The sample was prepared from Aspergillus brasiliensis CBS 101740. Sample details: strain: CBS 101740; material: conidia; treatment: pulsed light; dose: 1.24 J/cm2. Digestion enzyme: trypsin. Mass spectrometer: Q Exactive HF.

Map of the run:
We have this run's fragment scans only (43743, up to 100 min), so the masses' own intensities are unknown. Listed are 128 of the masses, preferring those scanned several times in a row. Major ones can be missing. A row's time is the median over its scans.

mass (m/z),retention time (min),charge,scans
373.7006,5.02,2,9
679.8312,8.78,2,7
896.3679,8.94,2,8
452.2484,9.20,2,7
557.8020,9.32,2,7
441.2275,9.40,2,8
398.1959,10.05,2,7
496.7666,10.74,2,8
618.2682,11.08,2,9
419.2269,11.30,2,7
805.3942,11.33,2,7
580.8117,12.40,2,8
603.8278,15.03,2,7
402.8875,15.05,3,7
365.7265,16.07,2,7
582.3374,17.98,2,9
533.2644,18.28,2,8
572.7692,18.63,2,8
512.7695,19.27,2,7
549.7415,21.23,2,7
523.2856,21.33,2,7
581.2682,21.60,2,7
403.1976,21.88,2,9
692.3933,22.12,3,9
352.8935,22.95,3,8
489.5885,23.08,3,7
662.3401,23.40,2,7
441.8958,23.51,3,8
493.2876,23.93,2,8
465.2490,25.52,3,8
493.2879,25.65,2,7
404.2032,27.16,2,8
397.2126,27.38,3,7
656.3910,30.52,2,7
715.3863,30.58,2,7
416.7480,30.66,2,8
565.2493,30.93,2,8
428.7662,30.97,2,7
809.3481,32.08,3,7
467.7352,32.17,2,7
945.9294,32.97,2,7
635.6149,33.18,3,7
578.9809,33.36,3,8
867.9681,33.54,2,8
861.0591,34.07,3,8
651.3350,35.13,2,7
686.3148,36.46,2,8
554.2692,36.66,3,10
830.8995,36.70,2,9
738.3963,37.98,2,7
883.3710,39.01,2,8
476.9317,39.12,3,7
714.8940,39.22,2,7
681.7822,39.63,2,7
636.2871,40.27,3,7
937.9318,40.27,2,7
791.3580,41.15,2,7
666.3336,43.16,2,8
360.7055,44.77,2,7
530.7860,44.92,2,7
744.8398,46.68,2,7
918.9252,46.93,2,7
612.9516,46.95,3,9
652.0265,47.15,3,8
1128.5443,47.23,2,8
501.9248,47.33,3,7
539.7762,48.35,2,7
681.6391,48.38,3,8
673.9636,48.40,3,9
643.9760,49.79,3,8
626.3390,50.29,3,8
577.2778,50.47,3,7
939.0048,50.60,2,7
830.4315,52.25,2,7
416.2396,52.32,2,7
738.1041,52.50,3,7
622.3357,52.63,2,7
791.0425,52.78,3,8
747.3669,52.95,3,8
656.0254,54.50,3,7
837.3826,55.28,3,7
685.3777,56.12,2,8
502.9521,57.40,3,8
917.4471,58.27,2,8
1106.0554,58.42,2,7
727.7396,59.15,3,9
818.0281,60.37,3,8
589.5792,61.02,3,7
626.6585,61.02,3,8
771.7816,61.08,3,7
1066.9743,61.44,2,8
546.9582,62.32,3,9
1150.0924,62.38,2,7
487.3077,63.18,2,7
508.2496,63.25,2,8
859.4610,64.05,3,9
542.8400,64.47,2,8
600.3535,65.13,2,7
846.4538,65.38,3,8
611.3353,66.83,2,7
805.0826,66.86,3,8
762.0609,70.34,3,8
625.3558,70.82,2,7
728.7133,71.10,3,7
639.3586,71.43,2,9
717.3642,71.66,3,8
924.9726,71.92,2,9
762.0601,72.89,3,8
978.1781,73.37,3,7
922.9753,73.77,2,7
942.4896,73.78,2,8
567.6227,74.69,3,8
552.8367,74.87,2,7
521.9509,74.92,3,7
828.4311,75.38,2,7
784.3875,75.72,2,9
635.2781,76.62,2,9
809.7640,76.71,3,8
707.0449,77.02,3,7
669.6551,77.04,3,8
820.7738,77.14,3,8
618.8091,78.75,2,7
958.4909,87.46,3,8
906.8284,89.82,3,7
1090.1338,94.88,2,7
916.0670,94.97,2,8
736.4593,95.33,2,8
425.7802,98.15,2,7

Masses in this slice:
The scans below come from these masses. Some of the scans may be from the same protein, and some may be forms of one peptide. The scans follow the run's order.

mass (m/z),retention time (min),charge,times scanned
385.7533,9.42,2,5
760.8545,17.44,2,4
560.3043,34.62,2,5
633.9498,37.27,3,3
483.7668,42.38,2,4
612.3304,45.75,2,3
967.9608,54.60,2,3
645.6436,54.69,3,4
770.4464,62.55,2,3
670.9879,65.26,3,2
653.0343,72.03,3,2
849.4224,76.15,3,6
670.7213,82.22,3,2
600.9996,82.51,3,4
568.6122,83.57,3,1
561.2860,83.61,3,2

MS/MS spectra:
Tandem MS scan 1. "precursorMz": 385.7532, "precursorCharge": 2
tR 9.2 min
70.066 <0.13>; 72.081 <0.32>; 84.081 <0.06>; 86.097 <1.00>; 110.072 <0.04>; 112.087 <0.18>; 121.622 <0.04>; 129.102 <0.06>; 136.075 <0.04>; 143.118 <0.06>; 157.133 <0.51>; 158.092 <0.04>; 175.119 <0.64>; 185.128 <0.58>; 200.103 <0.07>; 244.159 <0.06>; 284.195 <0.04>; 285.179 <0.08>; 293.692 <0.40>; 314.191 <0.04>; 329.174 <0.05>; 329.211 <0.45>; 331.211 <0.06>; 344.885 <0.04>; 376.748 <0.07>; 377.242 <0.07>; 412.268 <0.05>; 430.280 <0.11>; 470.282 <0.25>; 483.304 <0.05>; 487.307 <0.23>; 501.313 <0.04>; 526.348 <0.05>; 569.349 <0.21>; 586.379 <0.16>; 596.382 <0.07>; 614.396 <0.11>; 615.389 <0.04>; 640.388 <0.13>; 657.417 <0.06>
Peak annotations:
175.119 → y1
430.280 → y3
487.307 → y4
244.159 → y4++
586.379 → y5
293.692 → y5++
657.417 → y6
329.211 → y6++
185.128 → b2
284.195 → b3
596.382 → b6
158.092 → y1-NH3
314.191 → y2-NH3
470.282 → y4-NH3
569.349 → y5-NH3
285.179 → y5-NH3++
640.388 → y6-NH3
157.133 → a2
376.748 → p-H2O++
377.242 → p-NH3++
412.268 → internal-VGVR
72.081 → Imm-V
86.097 → Imm-L/I
112.087 → Imm-R-NH3
What it could be:
  LAVGVRR [0.75]
  anything else [0.25]
From: Nephrocystin 3-like N-terminal domain-containing protein (ASPBRDRAFT_162737, A0A1L9U5M6), if the peptide is right

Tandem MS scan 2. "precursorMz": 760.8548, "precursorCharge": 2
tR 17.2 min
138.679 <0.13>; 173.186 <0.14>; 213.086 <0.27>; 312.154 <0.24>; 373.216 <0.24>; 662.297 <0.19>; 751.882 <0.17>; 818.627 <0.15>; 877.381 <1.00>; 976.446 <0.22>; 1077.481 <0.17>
Peak annotations:
373.216 → y3
662.297 → y5
877.381 → y7
976.446 → y8
1077.481 → y9
213.086 → b2-H2O
312.154 → b3-H2O
What it could be:
  ETVNTVSQEC[+57.0215]PTR [0.90]
From: Nephrocystin 3-like N-terminal domain-containing protein (ASPBRDRAFT_162737, A0A1L9U5M6)

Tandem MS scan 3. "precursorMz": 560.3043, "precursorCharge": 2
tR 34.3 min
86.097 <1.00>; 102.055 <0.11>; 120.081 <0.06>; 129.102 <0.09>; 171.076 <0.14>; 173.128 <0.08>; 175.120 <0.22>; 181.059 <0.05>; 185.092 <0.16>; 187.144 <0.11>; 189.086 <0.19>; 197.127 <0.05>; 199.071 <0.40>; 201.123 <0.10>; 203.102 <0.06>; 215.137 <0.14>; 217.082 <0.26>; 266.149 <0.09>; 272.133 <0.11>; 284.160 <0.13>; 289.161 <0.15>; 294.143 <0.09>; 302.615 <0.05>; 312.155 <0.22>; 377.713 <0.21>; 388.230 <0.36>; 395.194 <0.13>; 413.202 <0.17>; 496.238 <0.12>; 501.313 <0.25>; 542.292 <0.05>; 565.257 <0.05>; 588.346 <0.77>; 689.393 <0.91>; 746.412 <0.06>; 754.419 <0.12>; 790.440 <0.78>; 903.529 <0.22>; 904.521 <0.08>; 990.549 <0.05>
Peak annotations:
175.120 → y1
289.161 → y2
388.230 → y3
501.313 → y4
588.346 → y5
689.393 → y6
790.440 → y7
903.529 → y8
990.549 → y9
217.082 → b2
272.133 → y2-NH3
199.071 → b2-H2O
312.155 → b3-H2O
413.202 → b4-H2O
102.055 → a1
189.086 → a2
173.128 → internal-SL-CO
185.092 → internal-TT-H2O
187.144 → internal-LT-CO
197.127 → internal-LT-H2O
201.123 → internal-SL
203.102 → internal-TT
215.137 → internal-LT
86.097 → Imm-L/I
What it could be:
  ESLTTSIVNR [0.99]
From: Nephrocystin 3-like N-terminal domain-containing protein (ASPBRDRAFT_162737, A0A1L9U5M6)

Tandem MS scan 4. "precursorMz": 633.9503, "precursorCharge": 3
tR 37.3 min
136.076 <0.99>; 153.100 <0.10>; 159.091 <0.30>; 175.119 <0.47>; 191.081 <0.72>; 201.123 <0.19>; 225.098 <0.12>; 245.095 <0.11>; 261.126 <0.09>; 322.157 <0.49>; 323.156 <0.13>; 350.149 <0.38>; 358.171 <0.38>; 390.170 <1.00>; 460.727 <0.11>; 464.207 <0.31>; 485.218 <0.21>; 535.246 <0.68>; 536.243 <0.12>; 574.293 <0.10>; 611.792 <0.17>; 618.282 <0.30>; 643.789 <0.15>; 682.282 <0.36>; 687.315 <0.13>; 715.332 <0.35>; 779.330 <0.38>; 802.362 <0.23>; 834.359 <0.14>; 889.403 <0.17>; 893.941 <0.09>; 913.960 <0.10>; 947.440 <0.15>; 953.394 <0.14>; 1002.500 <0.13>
Peak annotations:
175.119 → y1
464.207 → y4
535.246 → y5
682.282 → y6
779.330 → y7
390.170 → y7++
953.394 → y9
350.149 → b2
687.315 → b5
834.359 → b6
947.440 → b7
618.282 → y6-CH4SO
715.332 → y7-CH4SO
358.171 → y7-CH4SO++
802.362 → y8-CH4SO
889.403 → y9-CH4SO
322.157 → a2
201.123 → internal-LS
225.098 → internal-SH
245.095 → internal-PM[+15.9949]
261.126 → internal-M[+15.9949]L
485.218 → internal-LSHM[+15.9949]
136.076 → Imm-Y
159.091 → Imm-W
What it could be:
  YWLSHM[+15.9949]LSSPM[+15.9949]ASSDR [0.99]
From: Nephrocystin 3-like N-terminal domain-containing protein (ASPBRDRAFT_162737, A0A1L9U5M6)

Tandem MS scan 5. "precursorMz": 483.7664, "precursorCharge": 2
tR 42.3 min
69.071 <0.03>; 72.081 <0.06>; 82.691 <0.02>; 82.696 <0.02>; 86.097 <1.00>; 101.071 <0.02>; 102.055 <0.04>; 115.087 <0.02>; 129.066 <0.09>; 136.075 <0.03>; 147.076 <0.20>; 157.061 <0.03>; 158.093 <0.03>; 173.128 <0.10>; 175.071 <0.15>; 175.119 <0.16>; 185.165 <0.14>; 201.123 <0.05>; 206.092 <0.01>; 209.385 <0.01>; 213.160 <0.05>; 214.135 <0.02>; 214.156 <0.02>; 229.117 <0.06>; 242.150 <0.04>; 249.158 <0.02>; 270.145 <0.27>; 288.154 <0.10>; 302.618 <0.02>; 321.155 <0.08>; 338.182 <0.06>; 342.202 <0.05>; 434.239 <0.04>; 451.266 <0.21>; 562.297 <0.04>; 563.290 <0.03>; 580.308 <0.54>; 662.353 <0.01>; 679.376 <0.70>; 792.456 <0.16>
Peak annotations:
175.119 → y1
338.182 → y2
451.266 → y3
580.308 → y4
679.376 → y5
792.456 → y6
175.071 → b2
288.154 → b3
158.093 → y1-NH3
321.155 → y2-NH3
434.239 → y3-NH3
562.297 → y4-H2O
662.353 → y5-NH3
157.061 → b2-H2O
270.145 → b3-H2O
147.076 → a2
173.128 → internal-SI-CO
185.165 → internal-IV-CO
201.123 → internal-SI
213.160 → internal-IV
229.117 → internal-VE
342.202 → internal-IVE
72.081 → Imm-V
86.097 → Imm-L/I
102.055 → Imm-E
136.075 → Imm-Y
What it could be:
  SSIVELYR [0.99]
From: Nephrocystin 3-like N-terminal domain-containing protein (ASPBRDRAFT_162737, A0A1L9U5M6)

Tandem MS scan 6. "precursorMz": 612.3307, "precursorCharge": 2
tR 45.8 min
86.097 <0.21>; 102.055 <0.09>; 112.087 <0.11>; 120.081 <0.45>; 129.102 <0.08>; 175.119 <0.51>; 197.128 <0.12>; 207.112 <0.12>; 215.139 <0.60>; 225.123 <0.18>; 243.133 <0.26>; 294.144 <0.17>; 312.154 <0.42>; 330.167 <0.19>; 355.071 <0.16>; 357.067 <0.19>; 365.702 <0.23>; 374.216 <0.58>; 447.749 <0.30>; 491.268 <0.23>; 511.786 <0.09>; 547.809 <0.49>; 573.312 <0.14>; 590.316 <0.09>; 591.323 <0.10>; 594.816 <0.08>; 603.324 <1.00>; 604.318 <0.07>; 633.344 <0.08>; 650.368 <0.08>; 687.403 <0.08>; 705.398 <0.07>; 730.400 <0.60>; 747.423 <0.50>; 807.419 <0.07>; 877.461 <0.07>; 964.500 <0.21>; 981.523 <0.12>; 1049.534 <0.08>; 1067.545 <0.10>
Peak annotations:
175.119 → y1
650.368 → y5
747.423 → y6
374.216 → y6++
447.749 → y7++
981.523 → y8
491.268 → y8++
547.809 → y9++
243.133 → b2
330.167 → b3
1049.534 → b9
633.344 → y5-NH3
730.400 → y6-NH3
365.702 → y6-NH3++
877.461 → y7-NH3
964.500 → y8-NH3
225.123 → b2-H2O
312.154 → b3-H2O
102.055 → a1
215.139 → a2
603.324 → p-H2O++
573.312 → internal-PTAFR
86.097 → Imm-L/I
112.087 → Imm-R-NH3
120.081 → Imm-F
What it could be:
  ELSFPTAFRR [0.99]
From: Nephrocystin 3-like N-terminal domain-containing protein (ASPBRDRAFT_162737, A0A1L9U5M6)

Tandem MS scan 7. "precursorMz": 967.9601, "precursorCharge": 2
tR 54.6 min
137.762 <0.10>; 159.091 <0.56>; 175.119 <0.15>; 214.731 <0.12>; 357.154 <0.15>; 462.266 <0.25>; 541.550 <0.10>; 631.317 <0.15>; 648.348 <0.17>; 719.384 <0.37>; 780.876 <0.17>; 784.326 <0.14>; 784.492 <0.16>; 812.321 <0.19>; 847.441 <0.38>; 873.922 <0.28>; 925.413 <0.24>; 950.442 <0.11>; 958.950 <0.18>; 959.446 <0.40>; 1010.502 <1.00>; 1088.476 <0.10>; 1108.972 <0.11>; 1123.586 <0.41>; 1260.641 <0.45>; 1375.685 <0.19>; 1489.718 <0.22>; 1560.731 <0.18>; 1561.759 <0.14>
Peak annotations:
175.119 → y1
462.266 → y4
648.348 → y5
719.384 → y6
847.441 → y7
1010.502 → y8
1123.586 → y9
1260.641 → y10
1375.685 → y11
1489.718 → y12
1560.731 → y13
780.876 → y13++
873.922 → y14++
812.321 → b7
925.413 → b8
1088.476 → b9
631.317 → y5-NH3
357.154 → b3-H2O
958.950 → p-H2O++
959.446 → p-NH3++
159.091 → Imm-W
What it could be:
  TSWANDHLYQAWTVSR [0.99]
From: Nephrocystin 3-like N-terminal domain-containing protein (ASPBRDRAFT_162737, A0A1L9U5M6)

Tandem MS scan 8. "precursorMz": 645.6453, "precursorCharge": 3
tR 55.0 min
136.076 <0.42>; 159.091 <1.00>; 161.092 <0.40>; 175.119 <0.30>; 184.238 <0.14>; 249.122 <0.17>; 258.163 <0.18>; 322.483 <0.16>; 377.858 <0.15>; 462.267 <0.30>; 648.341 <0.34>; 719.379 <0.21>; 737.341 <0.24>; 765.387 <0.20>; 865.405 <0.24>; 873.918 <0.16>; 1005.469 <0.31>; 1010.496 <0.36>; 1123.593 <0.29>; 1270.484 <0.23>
Same neutral mass as scan 7, in a different charge state and at about the same time. The peaks in common include scan 7's y1, y4, y5, y6, y8, y9 and y14++.
Peak annotations:
175.119 → y1
462.267 → y4
648.341 → y5
719.379 → y6
1010.496 → y8
1123.593 → y9
873.918 → y14++
737.341 → b12++
865.405 → y14-NH3++
161.092 → a2
136.076 → Imm-Y
159.091 → Imm-W
What it could be:
  TSWANDHLYQAWTVSR [0.90]
From: Nephrocystin 3-like N-terminal domain-containing protein (ASPBRDRAFT_162737, A0A1L9U5M6)

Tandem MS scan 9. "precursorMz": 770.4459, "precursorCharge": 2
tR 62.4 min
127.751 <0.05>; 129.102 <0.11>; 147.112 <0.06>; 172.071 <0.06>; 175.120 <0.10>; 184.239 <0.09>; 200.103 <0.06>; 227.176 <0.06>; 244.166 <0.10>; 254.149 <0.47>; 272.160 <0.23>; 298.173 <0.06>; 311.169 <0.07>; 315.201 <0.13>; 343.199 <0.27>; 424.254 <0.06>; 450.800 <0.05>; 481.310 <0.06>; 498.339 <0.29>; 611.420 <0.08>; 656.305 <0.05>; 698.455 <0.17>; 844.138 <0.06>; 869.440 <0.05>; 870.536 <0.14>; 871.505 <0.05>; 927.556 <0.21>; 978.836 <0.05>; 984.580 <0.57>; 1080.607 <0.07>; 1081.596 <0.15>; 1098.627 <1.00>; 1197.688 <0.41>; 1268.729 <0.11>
Peak annotations:
175.120 → y1
498.339 → y4
611.420 → y5
698.455 → y6
870.536 → y8
927.556 → y9
984.580 → y10
1098.627 → y11
1197.688 → y12
1268.729 → y13
272.160 → b3
343.199 → b4
481.310 → y4-NH3
1080.607 → y11-H2O
1081.596 → y11-NH3
254.149 → b3-H2O
424.254 → b5-H2O
244.166 → a3
315.201 → a4
172.071 → internal-NG
227.176 → internal-IL
298.173 → internal-SLP
What it could be:
  GTLAVNGGTASLPILR [0.99]
From: Nephrocystin 3-like N-terminal domain-containing protein (ASPBRDRAFT_162737, A0A1L9U5M6)

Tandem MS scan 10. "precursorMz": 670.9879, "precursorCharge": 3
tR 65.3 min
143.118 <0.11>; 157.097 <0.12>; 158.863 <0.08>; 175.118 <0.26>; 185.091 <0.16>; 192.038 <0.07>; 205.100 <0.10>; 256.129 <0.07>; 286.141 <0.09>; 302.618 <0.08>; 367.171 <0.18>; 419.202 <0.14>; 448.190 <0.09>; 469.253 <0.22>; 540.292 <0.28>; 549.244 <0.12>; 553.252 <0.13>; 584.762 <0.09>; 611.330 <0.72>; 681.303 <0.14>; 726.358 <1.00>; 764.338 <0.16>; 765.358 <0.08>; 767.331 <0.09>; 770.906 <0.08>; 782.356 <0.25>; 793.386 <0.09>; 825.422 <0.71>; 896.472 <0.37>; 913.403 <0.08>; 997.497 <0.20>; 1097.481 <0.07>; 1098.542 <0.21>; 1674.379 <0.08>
Peak annotations:
175.118 → y1
469.253 → y3
540.292 → y4
611.330 → y5
726.358 → y6
825.422 → y7
896.472 → y8
997.497 → y9
1098.542 → y10
367.171 → b3
553.252 → b4
681.303 → b5
782.356 → b6
913.403 → b7
764.338 → b6-H2O
448.190 → b7-H2O++
1097.481 → b9-H2O
549.244 → b9-H2O++
584.762 → b10-H2O++
286.141 → internal-AVD
What it could be:
  TQHWQTMTTAVDAAFFR [0.99]
From: Nephrocystin 3-like N-terminal domain-containing protein (ASPBRDRAFT_162737, A0A1L9U5M6)

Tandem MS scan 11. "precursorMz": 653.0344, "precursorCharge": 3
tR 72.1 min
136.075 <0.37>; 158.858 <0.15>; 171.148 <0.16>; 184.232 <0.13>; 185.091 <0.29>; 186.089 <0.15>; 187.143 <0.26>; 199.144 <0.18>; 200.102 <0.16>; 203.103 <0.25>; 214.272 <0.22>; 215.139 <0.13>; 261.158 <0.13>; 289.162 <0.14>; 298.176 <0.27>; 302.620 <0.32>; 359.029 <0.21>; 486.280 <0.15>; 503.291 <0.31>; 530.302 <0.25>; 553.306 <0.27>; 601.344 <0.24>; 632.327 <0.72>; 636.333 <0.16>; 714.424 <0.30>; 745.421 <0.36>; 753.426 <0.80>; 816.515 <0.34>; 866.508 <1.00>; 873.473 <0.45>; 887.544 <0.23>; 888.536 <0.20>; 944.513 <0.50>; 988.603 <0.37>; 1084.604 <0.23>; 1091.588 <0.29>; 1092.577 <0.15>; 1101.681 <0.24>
Peak annotations:
289.162 → y2
503.291 → y4
632.327 → y5
745.421 → y6
873.473 → y7
944.513 → y8
1091.588 → y9
553.306 → b5
753.426 → b7
866.508 → b8
1084.604 → b10
187.143 → internal-LT-CO
200.102 → internal-AQ
215.139 → internal-LT
261.158 → internal-LF
What it could be:
  RALPDTVLFAQLELTNR [0.99]
From: Nephrocystin 3-like N-terminal domain-containing protein (ASPBRDRAFT_162737, A0A1L9U5M6)

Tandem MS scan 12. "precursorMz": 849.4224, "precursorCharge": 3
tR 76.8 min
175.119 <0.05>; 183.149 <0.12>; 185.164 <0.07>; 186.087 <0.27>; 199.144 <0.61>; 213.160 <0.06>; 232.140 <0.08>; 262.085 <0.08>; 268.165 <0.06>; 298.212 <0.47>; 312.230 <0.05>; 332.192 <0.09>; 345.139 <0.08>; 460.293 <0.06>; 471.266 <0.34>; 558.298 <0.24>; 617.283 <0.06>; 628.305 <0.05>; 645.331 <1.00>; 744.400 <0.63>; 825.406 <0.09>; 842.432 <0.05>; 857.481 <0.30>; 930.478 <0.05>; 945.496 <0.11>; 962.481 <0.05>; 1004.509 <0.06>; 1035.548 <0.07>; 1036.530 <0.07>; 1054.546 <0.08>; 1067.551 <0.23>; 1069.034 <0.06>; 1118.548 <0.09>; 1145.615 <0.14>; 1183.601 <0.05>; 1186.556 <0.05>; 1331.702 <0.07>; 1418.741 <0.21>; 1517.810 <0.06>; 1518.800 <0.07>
Peak annotations:
175.119 → y1
232.140 → y2
471.266 → y5
558.298 → y6
645.331 → y7
744.400 → y8
857.481 → y9
1004.509 → y10
1118.548 → y11
186.087 → b2
628.305 → b7
842.432 → b9
1186.556 → b12
1183.601 → y12-CH4SO
825.406 → b9-NH3
185.164 → internal-LV-CO
213.160 → internal-LV
262.085 → internal-NM[+15.9949]
345.139 → internal-TQD
What it could be:
  GQLGASNTITQDLENM[+15.9949]LVSSPAAGR [0.99]
From: Nephrocystin 3-like N-terminal domain-containing protein (ASPBRDRAFT_162737, A0A1L9U5M6)

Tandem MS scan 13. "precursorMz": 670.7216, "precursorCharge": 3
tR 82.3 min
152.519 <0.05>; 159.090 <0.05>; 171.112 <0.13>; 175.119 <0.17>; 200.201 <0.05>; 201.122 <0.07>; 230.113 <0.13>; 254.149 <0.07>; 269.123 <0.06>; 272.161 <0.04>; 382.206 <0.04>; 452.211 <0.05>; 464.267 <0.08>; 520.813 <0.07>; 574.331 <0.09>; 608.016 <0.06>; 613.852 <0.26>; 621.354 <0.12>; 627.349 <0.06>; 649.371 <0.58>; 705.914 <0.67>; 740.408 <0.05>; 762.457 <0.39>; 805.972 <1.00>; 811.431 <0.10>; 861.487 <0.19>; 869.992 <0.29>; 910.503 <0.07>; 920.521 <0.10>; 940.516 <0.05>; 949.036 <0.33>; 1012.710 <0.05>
Peak annotations:
175.119 → y1
464.267 → y8++
520.813 → y9++
613.852 → y10++
649.371 → y11++
705.914 → y12++
762.457 → y13++
805.972 → y14++
869.992 → y15++
920.521 → y16++
949.036 → y17++
171.112 → b2
272.161 → b3
740.408 → y6-NH3
811.431 → y7-NH3
910.503 → y8-NH3
861.487 → y15-NH3++
940.516 → y17-NH3++
254.149 → b3-H2O
382.206 → b4-H2O
201.122 → internal-SL
230.113 → internal-TQ
159.090 → Imm-W
What it could be:
  LGTQSLLAWLVASERPLR [0.99]
From: Nephrocystin 3-like N-terminal domain-containing protein (ASPBRDRAFT_162737, A0A1L9U5M6)

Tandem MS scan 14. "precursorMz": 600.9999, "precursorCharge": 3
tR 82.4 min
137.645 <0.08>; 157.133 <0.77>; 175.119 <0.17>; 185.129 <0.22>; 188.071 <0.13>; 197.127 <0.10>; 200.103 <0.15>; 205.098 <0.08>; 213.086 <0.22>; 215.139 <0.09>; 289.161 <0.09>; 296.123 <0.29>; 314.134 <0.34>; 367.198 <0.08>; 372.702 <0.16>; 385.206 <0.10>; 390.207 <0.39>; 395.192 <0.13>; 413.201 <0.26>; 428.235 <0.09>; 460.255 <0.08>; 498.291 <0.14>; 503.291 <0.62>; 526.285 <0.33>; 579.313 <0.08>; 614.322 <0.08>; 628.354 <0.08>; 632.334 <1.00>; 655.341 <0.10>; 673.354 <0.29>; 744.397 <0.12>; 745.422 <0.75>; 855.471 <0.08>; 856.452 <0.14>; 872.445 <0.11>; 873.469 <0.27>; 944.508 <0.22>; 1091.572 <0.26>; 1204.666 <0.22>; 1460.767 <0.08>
Relative to scan 11, this peptide measures about 156.10 Da lighter. Recurring here: that scan's y2, y4, y5, y6, y7, y8 and y9.
Peak annotations:
175.119 → y1
289.161 → y2
390.207 → y3
503.291 → y4
632.334 → y5
745.422 → y6
873.469 → y7
944.508 → y8
1091.572 → y9
1204.666 → y10
185.129 → b2
614.322 → y5-H2O
855.471 → y7-H2O
856.452 → y7-NH3
428.235 → y7-H2O++
579.313 → b6-H2O
157.133 → a2
197.127 → internal-LT-H2O
200.103 → internal-AQ
213.086 → internal-PD
215.139 → internal-LT
296.123 → internal-PDT-H2O
314.134 → internal-PDT
413.201 → internal-PDTV
460.255 → internal-LFAQ
526.285 → internal-PDTVL
673.354 → internal-PDTVLF
What it could be:
  ALPDTVLFAQLELTNR [0.99]
From: Nephrocystin 3-like N-terminal domain-containing protein (ASPBRDRAFT_162737, A0A1L9U5M6)

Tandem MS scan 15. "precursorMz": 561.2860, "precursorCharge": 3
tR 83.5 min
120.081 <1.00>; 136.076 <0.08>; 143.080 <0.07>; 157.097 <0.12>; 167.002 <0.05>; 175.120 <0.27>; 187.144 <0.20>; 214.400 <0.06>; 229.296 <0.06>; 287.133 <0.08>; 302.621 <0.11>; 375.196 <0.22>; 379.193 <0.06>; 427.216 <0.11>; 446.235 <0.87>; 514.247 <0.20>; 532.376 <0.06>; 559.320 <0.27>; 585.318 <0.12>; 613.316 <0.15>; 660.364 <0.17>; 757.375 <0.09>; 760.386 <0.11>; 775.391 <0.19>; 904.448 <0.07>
Peak annotations:
175.120 → y1
375.196 → y3
446.235 → y4
559.320 → y5
660.364 → y6
775.391 → y7
514.247 → b5
613.316 → b6
760.386 → b7
287.133 → y2-NH3
757.375 → y7-H2O
379.193 → y7-H2O++
904.448 → y8-H2O
157.097 → a2
585.318 → a6
143.080 → internal-AA
427.216 → internal-PTLD
120.081 → Imm-F
What it could be:
  SPTLDVFFDTIAAER [0.99]
From: Nephrocystin 3-like N-terminal domain-containing protein (ASPBRDRAFT_162737, A0A1L9U5M6)

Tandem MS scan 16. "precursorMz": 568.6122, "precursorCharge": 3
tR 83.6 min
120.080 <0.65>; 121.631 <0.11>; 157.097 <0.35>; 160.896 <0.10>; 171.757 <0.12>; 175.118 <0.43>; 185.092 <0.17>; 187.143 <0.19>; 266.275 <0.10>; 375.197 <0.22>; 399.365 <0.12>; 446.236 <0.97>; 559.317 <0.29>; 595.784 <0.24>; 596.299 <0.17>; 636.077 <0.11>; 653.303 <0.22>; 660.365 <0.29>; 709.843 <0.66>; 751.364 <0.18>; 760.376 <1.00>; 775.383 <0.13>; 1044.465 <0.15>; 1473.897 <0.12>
Against scan 15, this peptide measures about 21.98 Da heavier. Recurring here: scan 15's b7, y1, y3, y4, y5 and y6.
Peak annotations:
175.118 → y1
375.197 → y3
446.236 → y4
559.317 → y5
660.365 → y6
595.784 → y10++
653.303 → y11++
709.843 → y12++
185.092 → b2
760.376 → b7
1044.465 → b9
751.364 → y13-H2O++
157.097 → a2
120.080 → Imm-F
What it could be:
  SPTLDVFFDTIAAER plus a sodium ion in place of a proton (+21.982 Da), site not determined [0.90]
From: Nephrocystin 3-like N-terminal domain-containing protein (ASPBRDRAFT_162737, A0A1L9U5M6)

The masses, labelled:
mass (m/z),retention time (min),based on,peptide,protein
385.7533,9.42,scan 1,LAVGVRR (uncertain),"Nephrocystin 3-like N-terminal domain-containing protein (A0A1L9U5M6), if the peptide is right"
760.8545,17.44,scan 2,ETVNTVSQEC[+57.0215]PTR,Nephrocystin 3-like N-terminal domain-containing protein (A0A1L9U5M6)
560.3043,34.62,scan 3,ESLTTSIVNR,Nephrocystin 3-like N-terminal domain-containing protein (A0A1L9U5M6)
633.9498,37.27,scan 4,YWLSHM[+15.9949]LSSPM[+15.9949]ASSDR,Nephrocystin 3-like N-terminal domain-containing protein (A0A1L9U5M6)
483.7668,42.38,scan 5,SSIVELYR,Nephrocystin 3-like N-terminal domain-containing protein (A0A1L9U5M6)
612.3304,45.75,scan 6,ELSFPTAFRR,Nephrocystin 3-like N-terminal domain-containing protein (A0A1L9U5M6)
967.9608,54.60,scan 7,TSWANDHLYQAWTVSR,Nephrocystin 3-like N-terminal domain-containing protein (A0A1L9U5M6)
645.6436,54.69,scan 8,TSWANDHLYQAWTVSR,Nephrocystin 3-like N-terminal domain-containing protein (A0A1L9U5M6)
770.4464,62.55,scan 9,GTLAVNGGTASLPILR,Nephrocystin 3-like N-terminal domain-containing protein (A0A1L9U5M6)
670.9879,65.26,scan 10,TQHWQTMTTAVDAAFFR,Nephrocystin 3-like N-terminal domain-containing protein (A0A1L9U5M6)
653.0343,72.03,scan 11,RALPDTVLFAQLELTNR,Nephrocystin 3-like N-terminal domain-containing protein (A0A1L9U5M6)
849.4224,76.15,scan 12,GQLGASNTITQDLENM[+15.9949]LVSSPAAGR,Nephrocystin 3-like N-terminal domain-containing protein (A0A1L9U5M6)
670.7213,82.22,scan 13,LGTQSLLAWLVASERPLR,Nephrocystin 3-like N-terminal domain-containing protein (A0A1L9U5M6)
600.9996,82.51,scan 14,ALPDTVLFAQLELTNR,Nephrocystin 3-like N-terminal domain-containing protein (A0A1L9U5M6)
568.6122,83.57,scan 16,"SPTLDVFFDTIAAER and a sodium ion in place of a proton (+21.982 Da), position not fixed by the fragments",Nephrocystin 3-like N-terminal domain-containing protein (A0A1L9U5M6)
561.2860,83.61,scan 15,SPTLDVFFDTIAAER,Nephrocystin 3-like N-terminal domain-containing protein (A0A1L9U5M6)

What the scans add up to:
- Scans 2, 3, 4, 5, 6, 7, 8, 9, 10, 11, 12, 13, 14, 15 and 16: 13 peptides of Nephrocystin 3-like N-terminal domain-containing protein (ASPBRDRAFT_162737, A0A1L9U5M6). These scans cover residues 8-36, 48-62, 184-200, 480-489, 540-557, 676-717, 724-731 and 764-804 of its 2001 residues. Scan 1 may belong here too.